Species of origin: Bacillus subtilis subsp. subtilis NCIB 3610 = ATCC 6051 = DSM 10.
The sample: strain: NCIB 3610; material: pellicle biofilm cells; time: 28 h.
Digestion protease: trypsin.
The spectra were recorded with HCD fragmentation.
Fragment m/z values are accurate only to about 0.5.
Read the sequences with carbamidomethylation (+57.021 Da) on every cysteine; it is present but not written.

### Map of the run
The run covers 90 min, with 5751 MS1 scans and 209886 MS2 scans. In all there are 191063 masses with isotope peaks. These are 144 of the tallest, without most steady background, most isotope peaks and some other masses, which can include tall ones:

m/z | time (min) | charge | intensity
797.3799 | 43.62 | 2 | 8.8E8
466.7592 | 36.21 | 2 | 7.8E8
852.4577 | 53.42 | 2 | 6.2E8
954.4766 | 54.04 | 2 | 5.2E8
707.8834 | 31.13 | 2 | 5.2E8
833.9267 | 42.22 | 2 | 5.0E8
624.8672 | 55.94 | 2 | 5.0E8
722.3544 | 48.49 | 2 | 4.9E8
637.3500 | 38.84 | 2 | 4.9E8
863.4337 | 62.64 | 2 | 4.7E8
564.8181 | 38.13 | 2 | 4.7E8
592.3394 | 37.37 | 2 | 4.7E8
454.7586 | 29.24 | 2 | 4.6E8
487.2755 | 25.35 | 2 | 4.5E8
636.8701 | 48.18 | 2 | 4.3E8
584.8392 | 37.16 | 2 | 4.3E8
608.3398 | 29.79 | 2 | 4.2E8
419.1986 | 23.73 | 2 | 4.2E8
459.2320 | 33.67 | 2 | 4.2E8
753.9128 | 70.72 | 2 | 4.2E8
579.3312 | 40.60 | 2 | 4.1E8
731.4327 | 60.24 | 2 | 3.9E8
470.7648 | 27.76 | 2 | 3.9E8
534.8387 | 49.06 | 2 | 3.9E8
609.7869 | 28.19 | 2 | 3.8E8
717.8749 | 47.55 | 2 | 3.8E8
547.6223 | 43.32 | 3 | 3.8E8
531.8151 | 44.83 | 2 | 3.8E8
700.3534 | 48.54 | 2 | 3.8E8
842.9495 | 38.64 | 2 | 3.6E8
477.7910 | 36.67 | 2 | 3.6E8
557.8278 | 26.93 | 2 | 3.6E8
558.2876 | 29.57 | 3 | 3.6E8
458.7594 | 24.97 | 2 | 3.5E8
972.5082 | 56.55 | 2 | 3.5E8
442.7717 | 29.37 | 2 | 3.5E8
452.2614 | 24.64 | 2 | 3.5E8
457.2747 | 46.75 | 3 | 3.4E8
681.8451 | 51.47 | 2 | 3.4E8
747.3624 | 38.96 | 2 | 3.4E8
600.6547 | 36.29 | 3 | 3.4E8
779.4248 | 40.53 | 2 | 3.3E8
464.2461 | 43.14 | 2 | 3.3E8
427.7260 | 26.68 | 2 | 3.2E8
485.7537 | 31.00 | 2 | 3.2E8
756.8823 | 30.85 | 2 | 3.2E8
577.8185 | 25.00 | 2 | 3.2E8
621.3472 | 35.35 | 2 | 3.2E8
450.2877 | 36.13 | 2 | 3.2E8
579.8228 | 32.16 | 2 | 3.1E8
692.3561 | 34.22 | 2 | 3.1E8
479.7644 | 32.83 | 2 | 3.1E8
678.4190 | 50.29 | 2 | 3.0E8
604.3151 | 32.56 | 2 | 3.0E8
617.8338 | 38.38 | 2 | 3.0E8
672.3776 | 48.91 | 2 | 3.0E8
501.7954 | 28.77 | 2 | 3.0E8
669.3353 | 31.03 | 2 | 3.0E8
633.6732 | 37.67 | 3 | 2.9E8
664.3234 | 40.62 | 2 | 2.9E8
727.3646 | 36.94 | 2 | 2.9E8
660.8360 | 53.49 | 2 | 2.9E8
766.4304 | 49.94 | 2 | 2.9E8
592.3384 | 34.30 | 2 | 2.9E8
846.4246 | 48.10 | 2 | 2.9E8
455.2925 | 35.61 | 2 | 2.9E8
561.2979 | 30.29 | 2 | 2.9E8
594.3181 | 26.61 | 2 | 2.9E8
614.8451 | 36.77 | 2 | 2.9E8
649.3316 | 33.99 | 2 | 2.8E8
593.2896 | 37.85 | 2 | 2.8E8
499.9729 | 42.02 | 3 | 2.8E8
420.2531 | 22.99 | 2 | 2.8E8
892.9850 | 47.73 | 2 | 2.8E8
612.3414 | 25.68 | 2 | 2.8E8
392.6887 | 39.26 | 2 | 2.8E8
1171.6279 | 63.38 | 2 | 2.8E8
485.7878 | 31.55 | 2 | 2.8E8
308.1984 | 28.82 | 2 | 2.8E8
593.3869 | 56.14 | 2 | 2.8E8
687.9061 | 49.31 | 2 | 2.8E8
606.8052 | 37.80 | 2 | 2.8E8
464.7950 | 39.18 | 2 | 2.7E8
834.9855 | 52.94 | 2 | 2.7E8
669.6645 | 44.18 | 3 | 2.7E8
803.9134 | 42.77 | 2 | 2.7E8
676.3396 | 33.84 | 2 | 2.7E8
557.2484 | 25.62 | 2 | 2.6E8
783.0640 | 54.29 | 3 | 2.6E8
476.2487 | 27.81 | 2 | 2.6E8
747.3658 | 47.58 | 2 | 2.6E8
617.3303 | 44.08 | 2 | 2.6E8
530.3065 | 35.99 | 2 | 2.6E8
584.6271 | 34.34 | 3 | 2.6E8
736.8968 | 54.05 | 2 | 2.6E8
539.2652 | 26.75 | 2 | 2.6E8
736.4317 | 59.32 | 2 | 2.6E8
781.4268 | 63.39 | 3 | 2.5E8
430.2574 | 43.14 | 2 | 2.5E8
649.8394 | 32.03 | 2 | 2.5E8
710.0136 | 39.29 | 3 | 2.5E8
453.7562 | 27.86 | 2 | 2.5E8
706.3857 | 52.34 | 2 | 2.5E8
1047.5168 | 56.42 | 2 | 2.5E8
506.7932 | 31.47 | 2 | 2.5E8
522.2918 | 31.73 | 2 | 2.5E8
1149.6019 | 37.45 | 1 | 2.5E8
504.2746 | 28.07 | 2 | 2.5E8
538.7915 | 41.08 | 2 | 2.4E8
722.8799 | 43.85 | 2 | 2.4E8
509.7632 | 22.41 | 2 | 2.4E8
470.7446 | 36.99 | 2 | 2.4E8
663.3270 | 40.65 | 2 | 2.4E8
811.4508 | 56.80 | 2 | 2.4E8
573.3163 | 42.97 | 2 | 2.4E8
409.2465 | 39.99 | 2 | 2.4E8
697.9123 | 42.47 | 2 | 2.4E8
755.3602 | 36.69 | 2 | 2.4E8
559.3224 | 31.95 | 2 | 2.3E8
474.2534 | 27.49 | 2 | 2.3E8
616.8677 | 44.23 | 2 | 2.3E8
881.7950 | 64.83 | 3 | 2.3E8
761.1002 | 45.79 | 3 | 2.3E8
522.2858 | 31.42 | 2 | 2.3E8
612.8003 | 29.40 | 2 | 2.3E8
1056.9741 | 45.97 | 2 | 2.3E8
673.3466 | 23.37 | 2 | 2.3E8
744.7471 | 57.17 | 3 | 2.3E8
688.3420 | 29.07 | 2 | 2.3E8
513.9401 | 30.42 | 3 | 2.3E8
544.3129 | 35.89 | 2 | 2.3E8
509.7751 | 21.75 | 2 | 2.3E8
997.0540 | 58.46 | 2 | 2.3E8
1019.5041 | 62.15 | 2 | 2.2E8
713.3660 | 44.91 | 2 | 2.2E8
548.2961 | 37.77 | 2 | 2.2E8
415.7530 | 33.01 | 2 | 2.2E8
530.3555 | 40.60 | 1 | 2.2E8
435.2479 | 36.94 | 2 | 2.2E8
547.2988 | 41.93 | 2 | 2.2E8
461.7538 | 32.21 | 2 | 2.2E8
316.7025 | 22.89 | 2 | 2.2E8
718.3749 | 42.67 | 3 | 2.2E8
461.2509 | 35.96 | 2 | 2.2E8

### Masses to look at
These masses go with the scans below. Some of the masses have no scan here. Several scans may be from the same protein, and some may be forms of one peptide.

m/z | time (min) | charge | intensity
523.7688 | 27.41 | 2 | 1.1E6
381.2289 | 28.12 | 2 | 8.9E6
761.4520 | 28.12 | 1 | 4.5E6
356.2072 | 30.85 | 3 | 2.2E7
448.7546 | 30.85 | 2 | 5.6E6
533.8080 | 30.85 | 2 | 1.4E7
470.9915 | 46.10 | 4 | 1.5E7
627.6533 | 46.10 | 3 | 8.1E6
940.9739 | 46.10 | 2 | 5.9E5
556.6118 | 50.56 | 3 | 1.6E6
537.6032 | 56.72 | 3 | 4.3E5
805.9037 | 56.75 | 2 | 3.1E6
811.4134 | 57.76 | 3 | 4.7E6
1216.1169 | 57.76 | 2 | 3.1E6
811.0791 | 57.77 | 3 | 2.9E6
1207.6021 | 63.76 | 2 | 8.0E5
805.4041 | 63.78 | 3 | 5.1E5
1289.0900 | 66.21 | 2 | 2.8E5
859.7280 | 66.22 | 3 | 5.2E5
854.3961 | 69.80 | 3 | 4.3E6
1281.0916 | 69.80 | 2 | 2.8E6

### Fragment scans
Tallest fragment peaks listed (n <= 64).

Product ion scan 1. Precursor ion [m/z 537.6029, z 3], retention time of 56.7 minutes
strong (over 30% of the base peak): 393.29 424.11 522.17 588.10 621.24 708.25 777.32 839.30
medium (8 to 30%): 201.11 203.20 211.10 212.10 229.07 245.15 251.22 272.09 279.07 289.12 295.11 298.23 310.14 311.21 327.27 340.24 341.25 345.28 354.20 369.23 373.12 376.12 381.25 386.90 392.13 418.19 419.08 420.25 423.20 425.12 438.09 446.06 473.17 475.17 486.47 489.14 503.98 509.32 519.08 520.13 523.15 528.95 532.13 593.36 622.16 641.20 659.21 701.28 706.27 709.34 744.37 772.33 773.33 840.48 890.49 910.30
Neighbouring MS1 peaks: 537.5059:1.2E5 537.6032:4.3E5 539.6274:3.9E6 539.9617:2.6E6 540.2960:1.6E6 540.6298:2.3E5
Labelled peaks:
| m/z | ion |
|---|---|
| 279.07 | b(2) |
| 376.12 | y(3)-NH3 |
| 386.90 | b(7)^2 |
| 392.13 | b(3) |
| 393.29 | y(3) |
| 420.25 | y(7)^2 |
| 489.14 | b(4) |
| 522.17 | y(4) |
| 523.15 | y(4) M+1 |
| 588.10 | b(5) |
| 621.24 | y(5) |
| 622.16 | y(5) M+1 |
| 701.28 | b(6) |
| 708.25 | y(6) |
| 709.34 | y(6) M+1 |
| 772.33 | b(7) |
| 773.33 | b(7) M+1 |
| 839.30 | y(7) |
| 840.48 | y(7) M+1 |
| 910.30 | y(8) |
Leading candidate: YDIPVLAMSVESMR (0.99)
Protein: Stage IV sporulation protein A (spoIVA, P35149)

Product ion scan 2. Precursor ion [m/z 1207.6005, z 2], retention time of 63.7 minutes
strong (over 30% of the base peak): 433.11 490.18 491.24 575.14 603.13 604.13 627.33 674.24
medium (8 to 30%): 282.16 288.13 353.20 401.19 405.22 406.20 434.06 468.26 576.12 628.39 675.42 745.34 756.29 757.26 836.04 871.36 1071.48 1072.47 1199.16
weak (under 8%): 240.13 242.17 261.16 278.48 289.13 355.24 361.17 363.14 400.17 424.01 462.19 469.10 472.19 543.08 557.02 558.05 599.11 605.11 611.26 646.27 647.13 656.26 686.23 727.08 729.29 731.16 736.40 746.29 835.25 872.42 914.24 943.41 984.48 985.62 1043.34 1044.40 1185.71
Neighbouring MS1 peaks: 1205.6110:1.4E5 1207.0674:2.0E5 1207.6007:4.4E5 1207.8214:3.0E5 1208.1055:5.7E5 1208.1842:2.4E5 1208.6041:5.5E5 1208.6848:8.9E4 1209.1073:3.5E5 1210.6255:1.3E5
Labelled peaks:
| m/z | ion |
|---|---|
| 242.17 | a(3) |
| 288.13 | y(2) |
| 401.19 | y(3) |
| 405.22 | a(4) |
| 433.11 | b(4) |
| 434.06 | b(4) M+1 |
| 462.19 | a(5) |
| 472.19 | b(5)-H2O |
| 490.18 | b(5) |
| 491.24 | b(5) M+1 |
| 575.14 | a(6) |
| 603.13 | b(6) |
| 604.13 | b(6) M+1 |
| 627.33 | y(5) |
| 646.27 | a(7) |
| 656.26 | b(7)-H2O |
| 674.24 | b(7) |
| 675.42 | b(7) M+1 |
| 745.34 | b(8) |
| 746.29 | b(8) M+1 |
| 756.29 | y(6) |
| 757.26 | y(6) M+1 |
| 871.36 | y(7) |
| 872.42 | y(7) M+1 |
| 984.48 | y(8) |
| 1071.48 | y(9) |
Leading candidate: [Gln->pyro-Glu]-QTGYGIAAPALADMSLDEPEIIR (0.99)
Protein: Stage IV sporulation protein A (spoIVA, P35149)

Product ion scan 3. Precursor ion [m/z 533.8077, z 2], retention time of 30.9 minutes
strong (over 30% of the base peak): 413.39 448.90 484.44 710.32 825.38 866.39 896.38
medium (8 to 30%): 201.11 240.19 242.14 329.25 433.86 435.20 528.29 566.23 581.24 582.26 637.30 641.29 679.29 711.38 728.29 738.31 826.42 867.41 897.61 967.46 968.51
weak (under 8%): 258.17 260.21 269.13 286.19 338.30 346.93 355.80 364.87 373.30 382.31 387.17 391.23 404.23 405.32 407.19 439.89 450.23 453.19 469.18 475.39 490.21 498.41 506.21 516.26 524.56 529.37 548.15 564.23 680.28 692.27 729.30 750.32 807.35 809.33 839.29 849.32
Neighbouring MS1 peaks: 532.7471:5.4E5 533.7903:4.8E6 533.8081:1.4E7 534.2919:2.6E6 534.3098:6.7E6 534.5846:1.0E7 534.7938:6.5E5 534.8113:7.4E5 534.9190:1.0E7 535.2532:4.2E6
Labelled peaks:
| m/z | ion |
|---|---|
| 242.14 | b(3) or y(2)-H2O |
| 260.21 | y(2) |
| 391.23 | y(3) |
| 413.39 | y(7)^2 |
| 448.90 | y(8)^2 |
| 498.41 | y(9)^2 |
| 528.29 | y(4) |
| 529.37 | y(4) M+1 |
| 641.29 | y(5) |
| 728.29 | y(6) |
| 729.30 | y(6) M+1 |
| 825.38 | y(7) |
| 826.42 | y(7) M+1 |
| 896.38 | y(8) |
Leading candidate: AVAPSIHMIK (0.99)
Protein: Stage IV sporulation protein A (spoIVA, P35149)

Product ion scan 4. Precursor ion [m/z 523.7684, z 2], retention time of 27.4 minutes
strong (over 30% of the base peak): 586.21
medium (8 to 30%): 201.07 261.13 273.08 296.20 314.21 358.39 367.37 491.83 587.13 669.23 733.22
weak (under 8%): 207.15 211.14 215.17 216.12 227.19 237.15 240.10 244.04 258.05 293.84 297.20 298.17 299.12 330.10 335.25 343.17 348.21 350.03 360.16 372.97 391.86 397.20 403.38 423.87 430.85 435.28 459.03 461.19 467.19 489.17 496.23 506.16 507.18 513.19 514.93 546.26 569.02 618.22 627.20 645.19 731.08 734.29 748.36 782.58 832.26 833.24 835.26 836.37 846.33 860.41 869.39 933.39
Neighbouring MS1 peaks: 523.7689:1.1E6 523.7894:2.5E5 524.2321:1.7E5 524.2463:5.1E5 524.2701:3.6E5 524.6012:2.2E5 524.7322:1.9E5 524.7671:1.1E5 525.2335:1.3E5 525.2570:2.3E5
Labelled peaks:
| m/z | ion |
|---|---|
| 201.07 | b(2) |
| 296.20 | b(3)-H2O |
| 314.21 | b(3) |
| 343.17 | y(3)-NH3 |
| 358.39 | y(6)-H2O^2 |
| 360.16 | y(3) |
| 367.37 | y(6)^2 |
| 461.19 | b(4) |
| 489.17 | y(4) |
| 586.21 | y(5) |
| 587.13 | y(5) M+1 |
| 669.23 | b(6)-H2O |
| 733.22 | y(6) |
| 734.29 | y(6) M+1 |
| 846.33 | y(7) |
| 933.39 | y(8) |
Leading candidate: LSLM[Oxidation]PENAR (0.99)
Protein: Stage IV sporulation protein A (spoIVA, P35149)

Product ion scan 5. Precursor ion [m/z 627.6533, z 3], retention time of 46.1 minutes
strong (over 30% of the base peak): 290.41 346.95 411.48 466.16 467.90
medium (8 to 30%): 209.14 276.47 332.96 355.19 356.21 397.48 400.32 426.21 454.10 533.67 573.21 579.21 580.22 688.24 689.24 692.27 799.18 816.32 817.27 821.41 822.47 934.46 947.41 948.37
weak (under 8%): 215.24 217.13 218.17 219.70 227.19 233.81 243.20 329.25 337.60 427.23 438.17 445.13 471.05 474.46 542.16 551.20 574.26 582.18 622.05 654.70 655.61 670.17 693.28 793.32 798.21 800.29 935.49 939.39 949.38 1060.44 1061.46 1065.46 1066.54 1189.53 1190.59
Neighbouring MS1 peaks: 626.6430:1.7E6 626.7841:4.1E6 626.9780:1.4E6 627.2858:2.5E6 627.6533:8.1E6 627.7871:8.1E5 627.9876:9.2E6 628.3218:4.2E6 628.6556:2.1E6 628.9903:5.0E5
Labelled peaks:
| m/z | ion |
|---|---|
| 218.17 | y(2) |
| 290.41 | b(5)^2 |
| 346.95 | b(6)^2 |
| 355.19 | y(3) |
| 397.48 | y(10)^3 |
| 411.48 | b(7)^2 |
| 426.21 | y(4) |
| 438.17 | a(4) |
| 466.16 | b(4) |
| 467.90 | b(8)^2 |
| 533.67 | b(9)^2 |
| 573.21 | y(5) |
| 574.26 | y(5) M+1 |
| 579.21 | b(5) |
| 580.22 | b(5) M+1 |
| 654.70 | b(11)^2 |
| 670.17 | y(6)-H2O |
| 688.24 | y(6) |
| 689.24 | y(6) M+1 |
| 692.27 | b(6) |
| 693.28 | b(6) M+1 |
| 793.32 | a(7) |
| 816.32 | y(7) |
| 821.41 | b(7) |
| 822.47 | b(7) M+1 |
| 934.46 | b(8) |
| 935.49 | b(8) M+1 |
| 947.41 | y(8) |
| 1060.44 | y(9) |
| 1065.46 | b(9) |
| 1189.53 | y(10) |
Leading candidate: GRDHLLELMQDFAHAK (0.99)
Protein: Stage IV sporulation protein A (spoIVA, P35149)

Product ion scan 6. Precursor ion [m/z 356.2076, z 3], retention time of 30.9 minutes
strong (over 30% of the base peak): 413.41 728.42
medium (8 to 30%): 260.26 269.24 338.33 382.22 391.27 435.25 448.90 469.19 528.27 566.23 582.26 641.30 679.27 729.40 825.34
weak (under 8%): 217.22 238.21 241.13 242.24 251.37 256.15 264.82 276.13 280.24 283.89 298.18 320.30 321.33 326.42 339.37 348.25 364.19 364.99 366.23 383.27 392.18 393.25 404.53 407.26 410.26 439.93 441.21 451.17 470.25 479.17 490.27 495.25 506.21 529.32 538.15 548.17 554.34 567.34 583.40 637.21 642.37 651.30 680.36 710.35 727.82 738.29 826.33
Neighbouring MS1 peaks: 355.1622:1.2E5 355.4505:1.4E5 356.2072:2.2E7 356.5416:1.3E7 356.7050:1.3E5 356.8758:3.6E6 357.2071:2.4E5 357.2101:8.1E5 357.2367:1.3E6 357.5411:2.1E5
The same neutral mass as scan 3, at another charge and at about the same time. Shared peaks include that scan's y(2), y(3), y(4), y(5), y(6), y(7), y(7)^2 and y(8)^2.
Labelled peaks:
| m/z | ion |
|---|---|
| 260.26 | y(2) |
| 391.27 | y(3) |
| 392.18 | y(3) M+1 |
| 413.41 | y(7)^2 |
| 448.90 | y(8)^2 |
| 528.27 | y(4) |
| 529.32 | y(4) M+1 |
| 641.30 | y(5) |
| 642.37 | y(5) M+1 |
| 728.42 | y(6) |
| 729.40 | y(6) M+1 |
| 825.34 | y(7) |
| 826.33 | y(7) M+1 |
Leading candidate: AVAPSIHMIK (0.99)
Protein: Stage IV sporulation protein A (spoIVA, P35149)

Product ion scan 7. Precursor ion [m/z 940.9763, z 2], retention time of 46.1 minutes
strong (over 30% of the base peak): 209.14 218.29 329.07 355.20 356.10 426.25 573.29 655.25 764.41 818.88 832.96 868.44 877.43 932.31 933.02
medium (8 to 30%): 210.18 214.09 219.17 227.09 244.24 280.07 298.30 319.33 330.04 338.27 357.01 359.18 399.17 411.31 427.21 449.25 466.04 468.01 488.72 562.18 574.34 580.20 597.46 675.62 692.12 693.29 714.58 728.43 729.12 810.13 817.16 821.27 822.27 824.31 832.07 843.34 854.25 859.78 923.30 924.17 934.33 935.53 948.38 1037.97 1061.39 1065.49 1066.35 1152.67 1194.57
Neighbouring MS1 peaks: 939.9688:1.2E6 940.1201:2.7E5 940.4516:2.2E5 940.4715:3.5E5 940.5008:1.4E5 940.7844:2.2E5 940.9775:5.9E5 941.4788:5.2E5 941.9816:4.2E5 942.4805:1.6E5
Same neutral mass as scan 5, at another charge and at about the same time. Shared peaks include that scan's b(6), b(7), b(8), b(9), y(2), y(3), y(4) and y(5).
Labelled peaks:
| m/z | ion |
|---|---|
| 214.09 | b(2) |
| 218.29 | y(2) |
| 329.07 | b(3) |
| 355.20 | y(3) |
| 426.25 | y(4) |
| 427.21 | y(4) M+1 |
| 449.25 | b(4)-NH3 |
| 466.04 | b(4) |
| 562.18 | b(5)-NH3 |
| 573.29 | y(5) |
| 692.12 | b(6) |
| 821.27 | b(7) |
| 932.31 | prec-H2O^2 |
| 934.33 | b(8) |
| 935.53 | b(8) M+1 |
| 1065.49 | b(9) |
Leading candidate: GRDHLLELMQDFAHAK (0.99)
Protein: Stage IV sporulation protein A (spoIVA, P35149)

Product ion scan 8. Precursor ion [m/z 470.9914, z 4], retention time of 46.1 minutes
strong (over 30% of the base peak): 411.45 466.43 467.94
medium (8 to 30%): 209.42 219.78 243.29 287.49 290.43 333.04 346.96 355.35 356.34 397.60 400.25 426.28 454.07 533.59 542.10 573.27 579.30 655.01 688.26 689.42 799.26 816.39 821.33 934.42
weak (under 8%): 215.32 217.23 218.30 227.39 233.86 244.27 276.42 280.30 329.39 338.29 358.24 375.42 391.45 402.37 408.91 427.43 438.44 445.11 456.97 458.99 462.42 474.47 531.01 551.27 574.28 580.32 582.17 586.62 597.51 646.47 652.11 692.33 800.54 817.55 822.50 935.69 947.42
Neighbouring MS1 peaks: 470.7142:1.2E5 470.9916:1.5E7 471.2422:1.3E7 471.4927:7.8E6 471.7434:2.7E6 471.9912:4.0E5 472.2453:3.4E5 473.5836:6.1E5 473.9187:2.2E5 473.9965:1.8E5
Same neutral mass as scan 7, in a different charge state and at about the same time. Shared peaks include scan 7's b(6), b(7), b(8), y(2), y(3), y(4) and y(5).
Labelled peaks:
| m/z | ion |
|---|---|
| 218.30 | y(2) |
| 287.49 | y(5)^2 |
| 290.43 | b(5)^2 |
| 346.96 | b(6)^2 |
| 355.35 | y(3) |
| 411.45 | b(7)^2 |
| 426.28 | y(4) |
| 427.43 | y(4) M+1 |
| 467.94 | b(8)^2 |
| 533.59 | b(9)^2 |
| 573.27 | y(5) |
| 574.28 | y(5) M+1 |
| 579.30 | b(5) |
| 580.32 | b(5) M+1 |
| 597.51 | b(10)^2 |
| 655.01 | b(11)^2 |
| 688.26 | y(6) |
| 689.42 | y(6) M+1 |
| 692.33 | b(6) |
| 816.39 | y(7) |
| 817.55 | y(7) M+1 |
| 821.33 | b(7) |
| 822.50 | b(7) M+1 |
| 934.42 | b(8) |
| 947.42 | y(8) |
Leading candidate: GRDHLLELMQDFAHAK (0.99)
Protein: Stage IV sporulation protein A (spoIVA, P35149)

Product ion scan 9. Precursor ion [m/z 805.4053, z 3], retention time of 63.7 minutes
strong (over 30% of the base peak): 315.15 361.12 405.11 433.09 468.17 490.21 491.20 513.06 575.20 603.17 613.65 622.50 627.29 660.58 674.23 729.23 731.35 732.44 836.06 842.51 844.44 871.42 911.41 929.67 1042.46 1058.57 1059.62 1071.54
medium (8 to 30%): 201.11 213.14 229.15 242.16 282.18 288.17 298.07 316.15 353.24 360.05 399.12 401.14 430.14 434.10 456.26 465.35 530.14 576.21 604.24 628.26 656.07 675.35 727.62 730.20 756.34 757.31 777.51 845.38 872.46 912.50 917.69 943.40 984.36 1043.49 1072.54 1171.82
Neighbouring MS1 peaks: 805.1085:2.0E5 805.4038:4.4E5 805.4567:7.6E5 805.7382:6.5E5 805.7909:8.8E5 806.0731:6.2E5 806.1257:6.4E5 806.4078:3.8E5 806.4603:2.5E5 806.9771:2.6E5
The same neutral mass as scan 2, in a different charge state and at about the same time. The peaks in common include that scan's b(7), y(2), y(3), y(5), y(6), y(7), y(8) and y(9).
Labelled peaks:
| m/z | ion |
|---|---|
| 201.11 | y(3)^2 |
| 213.14 | b(2) |
| 242.16 | a(3) |
| 288.17 | y(2) |
| 401.14 | y(3) |
| 433.09 | b(4) |
| 490.21 | b(5) |
| 491.20 | b(5) M+1 |
| 530.14 | y(4) |
| 603.17 | b(6) |
| 627.29 | y(5) |
| 628.26 | y(5) M+1 |
| 674.23 | b(7) |
| 756.34 | y(6) |
| 757.31 | y(6) M+1 |
| 871.42 | y(7) |
| 872.46 | y(7) M+1 |
| 943.40 | b(19)^2 |
| 984.36 | y(8) |
| 1071.54 | y(9) |
| 1072.54 | y(9) M+1 |
Leading candidate: [Gln->pyro-Glu]-QTGYGIAAPALADMSLDEPEIIR (0.99)
Protein: Stage IV sporulation protein A (spoIVA, P35149)

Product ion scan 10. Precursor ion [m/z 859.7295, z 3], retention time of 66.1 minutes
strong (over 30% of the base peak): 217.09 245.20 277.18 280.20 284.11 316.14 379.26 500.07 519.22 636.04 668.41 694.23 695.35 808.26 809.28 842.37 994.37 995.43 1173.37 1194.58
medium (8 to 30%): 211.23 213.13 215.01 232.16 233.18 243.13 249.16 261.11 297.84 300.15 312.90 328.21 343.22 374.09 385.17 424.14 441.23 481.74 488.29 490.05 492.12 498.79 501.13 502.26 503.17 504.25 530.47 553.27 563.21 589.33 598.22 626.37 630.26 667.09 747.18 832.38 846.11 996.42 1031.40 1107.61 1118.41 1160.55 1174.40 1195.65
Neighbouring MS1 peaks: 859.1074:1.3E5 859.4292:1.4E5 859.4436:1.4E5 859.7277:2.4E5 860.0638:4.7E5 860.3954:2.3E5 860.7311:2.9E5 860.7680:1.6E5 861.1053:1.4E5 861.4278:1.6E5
Labelled peaks:
| m/z | ion |
|---|---|
| 215.01 | y(2)-NH3 |
| 232.16 | y(2) |
| 249.16 | a(2) |
| 277.18 | b(2) |
| 379.26 | y(3) |
| 424.14 | b(3) |
| 492.12 | y(4) |
| 598.22 | y(10)^2 |
| 636.04 | b(10)^2 |
| 667.09 | b(5) |
| 694.23 | y(6) |
| 808.26 | y(7) |
| 994.37 | y(8) |
| 995.43 | y(8) M+1 |
| 1107.61 | y(9) |
| 1173.37 | b(9) or b(19)^2 |
| 1194.58 | y(10) |
| 1195.65 | y(10) M+1 |
Leading candidate: YLM[Oxidation]QDFEDDPLSIWNSDIFGR (0.99)
Protein: Stage IV sporulation protein A (spoIVA, P35149)

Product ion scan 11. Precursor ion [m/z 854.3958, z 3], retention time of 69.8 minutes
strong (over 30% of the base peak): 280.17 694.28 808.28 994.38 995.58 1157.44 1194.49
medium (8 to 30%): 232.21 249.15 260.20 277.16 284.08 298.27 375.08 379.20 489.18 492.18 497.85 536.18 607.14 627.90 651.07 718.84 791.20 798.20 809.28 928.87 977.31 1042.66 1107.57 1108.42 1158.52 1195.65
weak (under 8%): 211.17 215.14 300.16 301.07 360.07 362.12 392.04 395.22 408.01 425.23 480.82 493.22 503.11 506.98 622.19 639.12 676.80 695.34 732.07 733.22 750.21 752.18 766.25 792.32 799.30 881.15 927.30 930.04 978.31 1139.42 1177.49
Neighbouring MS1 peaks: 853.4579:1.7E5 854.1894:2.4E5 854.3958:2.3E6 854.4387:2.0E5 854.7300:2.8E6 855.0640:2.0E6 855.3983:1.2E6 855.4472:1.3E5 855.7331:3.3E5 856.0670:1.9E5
Compared with scan 10, this peptide measures about 16.00 Da lighter. The peaks in common include scan 10's y(2), y(3), y(4), y(6), y(7), y(8), y(9) and y(10). Shifted by that mass, divided by the ion's charge: scan 10's b(3) to 408.01, b(5) to 651.07, b(10)^2 to 627.90.
Labelled peaks:
| m/z | ion |
|---|---|
| 215.14 | y(2)-NH3 |
| 232.21 | y(2) |
| 249.15 | a(2) |
| 277.16 | b(2) |
| 362.12 | y(3)-NH3 |
| 379.20 | y(3) |
| 408.01 | b(3) |
| 492.18 | y(4) |
| 493.22 | y(4) M+1 |
| 497.85 | y(8)^2 |
| 536.18 | b(4) |
| 607.14 | y(5) |
| 627.90 | b(10)^2 |
| 651.07 | b(5) |
| 694.28 | y(6) |
| 695.34 | y(6) M+1 |
| 718.84 | b(12)-H2O^2 |
| 798.20 | b(6) |
| 799.30 | b(6) M+1 |
| 808.28 | y(7) |
| 809.28 | y(7) M+1 |
| 927.30 | b(7) |
| 977.31 | y(8)-NH3 |
| 978.31 | y(8)-NH3 M+1 |
| 994.38 | y(8) |
| 995.58 | y(8) M+1 |
| 1107.57 | y(9) |
| 1108.42 | y(9) M+1 |
| 1139.42 | b(9)-H2O |
| 1157.44 | b(9) |
| 1158.52 | b(9) M+1 |
| 1177.49 | y(10)-NH3 |
| 1194.49 | y(10) |
| 1195.65 | y(10) M+1 |
Leading candidate: YLMQDFEDDPLSIWNSDIFGR (0.99)
Protein: Stage IV sporulation protein A (spoIVA, P35149)

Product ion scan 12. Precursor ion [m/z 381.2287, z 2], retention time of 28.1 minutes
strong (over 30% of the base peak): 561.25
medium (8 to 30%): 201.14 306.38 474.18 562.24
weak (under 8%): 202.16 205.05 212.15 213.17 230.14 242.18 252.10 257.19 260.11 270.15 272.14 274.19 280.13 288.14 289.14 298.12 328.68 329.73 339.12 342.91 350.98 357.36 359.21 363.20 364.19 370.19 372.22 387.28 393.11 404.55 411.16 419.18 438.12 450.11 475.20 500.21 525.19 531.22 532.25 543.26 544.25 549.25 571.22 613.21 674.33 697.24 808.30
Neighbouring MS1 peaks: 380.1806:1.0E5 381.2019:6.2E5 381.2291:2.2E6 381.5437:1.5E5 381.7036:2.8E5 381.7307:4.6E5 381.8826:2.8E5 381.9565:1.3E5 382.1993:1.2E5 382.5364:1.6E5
Labelled peaks:
| m/z | ion |
|---|---|
| 201.14 | b(2) |
| 257.19 | y(2)-NH3 |
| 270.15 | b(3)-H2O |
| 274.19 | y(2) |
| 288.14 | b(3) |
| 387.28 | y(3) |
| 474.18 | y(4) |
| 475.20 | y(4) M+1 |
| 543.26 | y(5)-H2O |
| 561.25 | y(5) |
| 562.24 | y(5) M+1 |
Leading candidate: SLSSIVR (0.90)
Protein: Stage IV sporulation protein A (spoIVA, P35149)

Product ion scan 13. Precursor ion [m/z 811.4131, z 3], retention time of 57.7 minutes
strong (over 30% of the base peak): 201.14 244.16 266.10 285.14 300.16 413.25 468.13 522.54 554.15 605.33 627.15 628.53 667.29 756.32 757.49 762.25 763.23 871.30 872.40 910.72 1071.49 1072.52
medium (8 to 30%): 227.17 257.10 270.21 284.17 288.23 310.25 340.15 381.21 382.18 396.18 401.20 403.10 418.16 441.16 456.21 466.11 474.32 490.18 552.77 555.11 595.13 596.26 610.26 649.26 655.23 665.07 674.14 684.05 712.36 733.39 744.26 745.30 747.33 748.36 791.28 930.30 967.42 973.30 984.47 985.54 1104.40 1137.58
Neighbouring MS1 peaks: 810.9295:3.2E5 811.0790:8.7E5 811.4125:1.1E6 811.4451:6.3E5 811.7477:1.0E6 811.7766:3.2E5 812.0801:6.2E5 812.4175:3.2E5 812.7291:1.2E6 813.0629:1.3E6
Labelled peaks:
| m/z | ion |
|---|---|
| 201.14 | y(3)^2 |
| 288.23 | y(2) |
| 401.20 | y(3) |
| 522.54 | b(11)^2 |
| 610.26 | y(5)-NH3 |
| 627.15 | y(5) |
| 744.26 | b(8)-H2O |
| 756.32 | y(6) |
| 757.49 | y(6) M+1 |
| 762.25 | b(8) |
| 871.30 | y(7) |
| 872.40 | y(7) M+1 |
| 930.30 | b(10) |
| 967.42 | y(8)-NH3 |
| 984.47 | y(8) |
| 985.54 | y(8) M+1 |
| 1071.49 | y(9) |
| 1072.52 | b(21)^2 |
Leading candidate: QTGYGIAAPALADMSLDEPEIIR with an M+1 precursor (0.90)
Protein: Stage IV sporulation protein A (spoIVA, P35149)

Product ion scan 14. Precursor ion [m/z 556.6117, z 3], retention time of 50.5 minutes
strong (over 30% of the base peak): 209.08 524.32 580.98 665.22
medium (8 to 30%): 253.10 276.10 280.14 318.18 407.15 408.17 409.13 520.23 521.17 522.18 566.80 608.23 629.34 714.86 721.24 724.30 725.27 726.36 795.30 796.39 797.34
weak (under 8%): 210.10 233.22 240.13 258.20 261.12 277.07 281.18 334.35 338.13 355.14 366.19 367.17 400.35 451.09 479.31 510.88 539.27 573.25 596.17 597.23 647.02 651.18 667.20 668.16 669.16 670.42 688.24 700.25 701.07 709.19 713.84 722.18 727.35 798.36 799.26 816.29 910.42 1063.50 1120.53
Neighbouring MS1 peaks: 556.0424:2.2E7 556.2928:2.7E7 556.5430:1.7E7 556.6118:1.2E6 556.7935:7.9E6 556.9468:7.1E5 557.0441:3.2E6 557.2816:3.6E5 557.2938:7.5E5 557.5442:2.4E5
Compared with scan 8, the neutral mass is about 213.12 Da lighter. Shared peaks include scan 8's y(3), y(5), y(6) and y(7). Shifted by that mass, divided by the ion's charge: that scan's b(5) to 366.19 (b(3) here), b(6) to 479.31 (b(4) here), b(6)^2 to 240.13 (b(4)^2 here), b(7) to 608.23 (b(5) here), b(8) to 721.24 (b(6) here).
Labelled peaks:
| m/z | ion |
|---|---|
| 240.13 | b(4)^2 |
| 253.10 | b(2) |
| 355.14 | y(3) |
| 366.19 | b(3) |
| 479.31 | b(4) |
| 573.25 | y(5) |
| 608.23 | b(5) |
| 688.24 | y(6) |
| 721.24 | b(6) |
| 722.18 | b(6) M+1 |
| 816.29 | y(7) |
Leading candidate: DHLLELMQDFAHAK (0.90)
Protein: Stage IV sporulation protein A (spoIVA, P35149)

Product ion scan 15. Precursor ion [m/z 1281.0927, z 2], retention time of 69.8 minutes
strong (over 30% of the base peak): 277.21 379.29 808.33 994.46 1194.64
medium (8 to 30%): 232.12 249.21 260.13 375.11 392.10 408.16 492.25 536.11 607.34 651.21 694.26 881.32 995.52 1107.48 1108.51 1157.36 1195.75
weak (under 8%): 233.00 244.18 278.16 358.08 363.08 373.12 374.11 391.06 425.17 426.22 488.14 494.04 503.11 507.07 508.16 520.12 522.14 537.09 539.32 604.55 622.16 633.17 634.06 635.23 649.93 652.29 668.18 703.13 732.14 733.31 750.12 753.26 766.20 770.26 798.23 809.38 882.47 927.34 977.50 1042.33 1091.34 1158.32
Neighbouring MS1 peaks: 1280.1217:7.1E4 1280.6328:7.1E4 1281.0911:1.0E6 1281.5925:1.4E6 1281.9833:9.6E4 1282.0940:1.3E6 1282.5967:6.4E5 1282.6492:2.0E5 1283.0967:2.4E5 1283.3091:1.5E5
The same neutral mass as scan 11, in a different charge state and at about the same time. Shared peaks include that scan's y(3), y(4), y(5), y(6), y(7), y(8), y(9) and y(10).
Labelled peaks:
| m/z | ion |
|---|---|
| 232.12 | y(2) |
| 249.21 | a(2) |
| 260.13 | b(2)-NH3 |
| 277.21 | b(2) |
| 379.29 | y(3) |
| 408.16 | b(3) |
| 492.25 | y(4) |
| 536.11 | b(4) |
| 607.34 | y(5) |
| 633.17 | b(5)-H2O |
| 651.21 | b(5) |
| 652.29 | b(5) M+1 |
| 694.26 | y(6) |
| 770.26 | a(6) |
| 798.23 | b(6) |
| 808.33 | y(7) |
| 809.38 | y(7) M+1 |
| 927.34 | b(7) |
| 977.50 | y(8)-NH3 |
| 994.46 | y(8) |
| 995.52 | y(8) M+1 |
| 1042.33 | b(8) |
| 1107.48 | y(9) |
| 1108.51 | y(9) M+1 |
| 1157.36 | b(9) |
| 1158.32 | b(9) M+1 |
| 1194.64 | y(10) |
| 1195.75 | y(10) M+1 |
Leading candidate: YLMQDFEDDPLSIWNSDIFGR (0.99)
Protein: Stage IV sporulation protein A (spoIVA, P35149)

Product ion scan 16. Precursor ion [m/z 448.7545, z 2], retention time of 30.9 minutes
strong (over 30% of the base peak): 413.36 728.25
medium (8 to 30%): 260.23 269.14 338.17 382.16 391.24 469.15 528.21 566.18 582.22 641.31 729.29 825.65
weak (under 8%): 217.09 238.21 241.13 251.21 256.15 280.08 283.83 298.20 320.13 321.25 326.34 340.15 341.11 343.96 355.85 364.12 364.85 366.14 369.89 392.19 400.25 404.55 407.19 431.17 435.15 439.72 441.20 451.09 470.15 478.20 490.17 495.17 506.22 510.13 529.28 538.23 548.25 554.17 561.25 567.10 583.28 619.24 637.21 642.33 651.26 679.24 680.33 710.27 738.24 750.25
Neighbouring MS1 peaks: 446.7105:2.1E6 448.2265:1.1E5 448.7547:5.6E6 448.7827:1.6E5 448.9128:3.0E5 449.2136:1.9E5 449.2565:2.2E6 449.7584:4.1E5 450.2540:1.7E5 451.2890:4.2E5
Against scan 3, this peptide measures about 170.11 Da lighter. The two peak together, so the shorter may have broken off the longer in the ion source. The peaks in common include that scan's y(2), y(3), y(4), y(5), y(6), y(7) and y(7)^2.
Labelled peaks:
| m/z | ion |
|---|---|
| 238.21 | b(3)-H2O |
| 256.15 | b(3) |
| 260.23 | y(2) |
| 391.24 | y(3) |
| 392.19 | y(3) M+1 |
| 413.36 | y(7)^2 |
| 506.22 | b(5) |
| 528.21 | y(4) |
| 529.28 | y(4) M+1 |
| 637.21 | b(6) |
| 641.31 | y(5) |
| 642.33 | y(5) M+1 |
| 710.27 | y(6)-H2O |
| 728.25 | y(6) |
| 729.29 | y(6) M+1 |
| 750.25 | b(7) |
| 825.65 | y(7) |
Leading candidate: APSIHMIK (0.99)
Protein: Stage IV sporulation protein A (spoIVA, P35149)

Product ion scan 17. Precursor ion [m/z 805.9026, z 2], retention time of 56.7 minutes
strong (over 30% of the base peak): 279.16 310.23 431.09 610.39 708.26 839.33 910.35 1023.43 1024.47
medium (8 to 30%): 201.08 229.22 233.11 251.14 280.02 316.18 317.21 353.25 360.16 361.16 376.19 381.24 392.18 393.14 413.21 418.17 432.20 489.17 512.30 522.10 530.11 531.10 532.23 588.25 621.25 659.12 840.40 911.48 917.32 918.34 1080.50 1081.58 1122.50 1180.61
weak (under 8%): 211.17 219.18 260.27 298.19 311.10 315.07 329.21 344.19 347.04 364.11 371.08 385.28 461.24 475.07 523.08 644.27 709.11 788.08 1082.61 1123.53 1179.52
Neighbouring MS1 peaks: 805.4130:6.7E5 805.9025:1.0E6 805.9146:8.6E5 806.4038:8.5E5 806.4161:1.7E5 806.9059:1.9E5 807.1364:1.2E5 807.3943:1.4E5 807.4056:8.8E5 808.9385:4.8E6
Same neutral mass as scan 1, at another charge and at about the same time. The peaks in common include scan 1's b(4), b(5), y(3), y(4), y(5), y(6), y(7) and y(8).
Labelled peaks:
| m/z | ion |
|---|---|
| 251.14 | a(2) |
| 279.16 | b(2) |
| 364.11 | a(3) |
| 376.19 | y(3)-NH3 |
| 392.18 | b(3) |
| 393.14 | y(3) |
| 461.24 | a(4) |
| 489.17 | b(4) |
| 512.30 | y(9)^2 |
| 522.10 | y(4) |
| 588.25 | b(5) |
| 610.39 | y(11)^2 |
| 621.25 | y(5) |
| 708.26 | y(6) |
| 709.11 | y(6) M+1 |
| 839.33 | y(7) |
| 840.40 | y(7) M+1 |
| 910.35 | y(8) |
| 911.48 | y(8) M+1 |
| 1023.43 | y(9) |
| 1024.47 | y(9) M+1 |
| 1122.50 | y(10) |
| 1123.53 | y(10) M+1 |
Leading candidate: YDIPVLAMSVESMR (0.99)
Protein: Stage IV sporulation protein A (spoIVA, P35149)

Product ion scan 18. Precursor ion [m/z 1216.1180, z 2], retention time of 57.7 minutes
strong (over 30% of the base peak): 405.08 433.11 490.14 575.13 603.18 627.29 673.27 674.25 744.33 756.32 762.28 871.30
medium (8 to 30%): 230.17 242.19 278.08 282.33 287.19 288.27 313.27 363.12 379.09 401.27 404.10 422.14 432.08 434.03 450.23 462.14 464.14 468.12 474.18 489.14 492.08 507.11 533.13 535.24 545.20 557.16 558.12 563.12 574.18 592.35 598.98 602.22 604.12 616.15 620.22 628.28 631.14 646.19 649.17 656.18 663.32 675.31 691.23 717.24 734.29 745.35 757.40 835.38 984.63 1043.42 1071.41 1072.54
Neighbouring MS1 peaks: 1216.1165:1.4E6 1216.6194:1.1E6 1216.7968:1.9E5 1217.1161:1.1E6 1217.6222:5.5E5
Compared with scan 9, this peptide measures about 17.03 Da heavier. The peaks in common include scan 9's y(3), y(5), y(6), y(7) and y(9). Moved by the same mass: that scan's b(4) to 450.23, b(5) to 507.11, b(6) to 620.22, b(7) to 691.23.
Labelled peaks:
| m/z | ion |
|---|---|
| 401.27 | y(3) |
| 422.14 | a(4) |
| 432.08 | b(4)-H2O |
| 433.11 | b(4)-NH3 |
| 434.03 | b(4)-NH3 M+1 |
| 450.23 | b(4) |
| 489.14 | b(5)-H2O |
| 490.14 | b(5)-NH3 |
| 507.11 | b(5) |
| 602.22 | b(6)-H2O |
| 603.18 | b(6)-NH3 |
| 604.12 | b(6)-NH3 M+1 |
| 620.22 | b(6) |
| 627.29 | y(5) |
| 628.28 | y(5) M+1 |
| 663.32 | a(7) |
| 673.27 | b(7)-H2O |
| 674.25 | b(7)-NH3 |
| 675.31 | b(7)-NH3 M+1 |
| 691.23 | b(7) |
| 734.29 | a(8) |
| 744.33 | b(8)-H2O |
| 756.32 | y(6) |
| 757.40 | y(6) M+1 |
| 762.28 | b(8) |
| 835.38 | y(15)^2 |
| 871.30 | y(7) |
| 1043.42 | b(11) |
| 1071.41 | y(9) |
| 1072.54 | y(9) M+1 |
Leading candidate: QTGYGIAAPALADMSLDEPEIIR (0.99)
Protein: Stage IV sporulation protein A (spoIVA, P35149)

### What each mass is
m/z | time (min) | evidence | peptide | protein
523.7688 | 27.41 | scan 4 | LSLM[Oxidation]PENAR | spoIVA
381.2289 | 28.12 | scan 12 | SLSSIVR | spoIVA
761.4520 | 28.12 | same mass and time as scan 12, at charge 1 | SLSSIVR | spoIVA
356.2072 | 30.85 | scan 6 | AVAPSIHMIK | spoIVA
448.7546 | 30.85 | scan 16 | APSIHMIK | spoIVA
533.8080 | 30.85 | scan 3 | AVAPSIHMIK | spoIVA
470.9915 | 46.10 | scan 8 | GRDHLLELMQDFAHAK | spoIVA
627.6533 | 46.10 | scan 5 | GRDHLLELMQDFAHAK | spoIVA
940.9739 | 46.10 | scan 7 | GRDHLLELMQDFAHAK | spoIVA
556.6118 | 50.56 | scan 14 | DHLLELMQDFAHAK | spoIVA
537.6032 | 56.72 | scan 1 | YDIPVLAMSVESMR | spoIVA
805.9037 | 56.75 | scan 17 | YDIPVLAMSVESMR | spoIVA
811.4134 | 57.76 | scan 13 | QTGYGIAAPALADMSLDEPEIIR with an M+1 precursor | spoIVA
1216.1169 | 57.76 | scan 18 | QTGYGIAAPALADMSLDEPEIIR | spoIVA
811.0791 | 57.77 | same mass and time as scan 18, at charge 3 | QTGYGIAAPALADMSLDEPEIIR | spoIVA
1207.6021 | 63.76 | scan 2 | [Gln->pyro-Glu]-QTGYGIAAPALADMSLDEPEIIR | spoIVA
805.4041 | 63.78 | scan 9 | [Gln->pyro-Glu]-QTGYGIAAPALADMSLDEPEIIR | spoIVA
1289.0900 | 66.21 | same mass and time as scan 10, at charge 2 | YLM[Oxidation]QDFEDDPLSIWNSDIFGR | spoIVA
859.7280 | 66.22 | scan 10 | YLM[Oxidation]QDFEDDPLSIWNSDIFGR | spoIVA
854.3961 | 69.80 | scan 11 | YLMQDFEDDPLSIWNSDIFGR | spoIVA
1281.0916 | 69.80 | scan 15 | YLMQDFEDDPLSIWNSDIFGR | spoIVA

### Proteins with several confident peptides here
- Scans 1, 2, 3, 4, 5, 6, 7, 8, 9, 10, 11, 12, 13, 14, 15, 16, 17 and 18: 9 peptides of Stage IV sporulation protein A (spoIVA, P35149). These scans cover residues 208-221, 332-347, 362-384, 395-404, 427-454 and 461-469 of its 492 residues.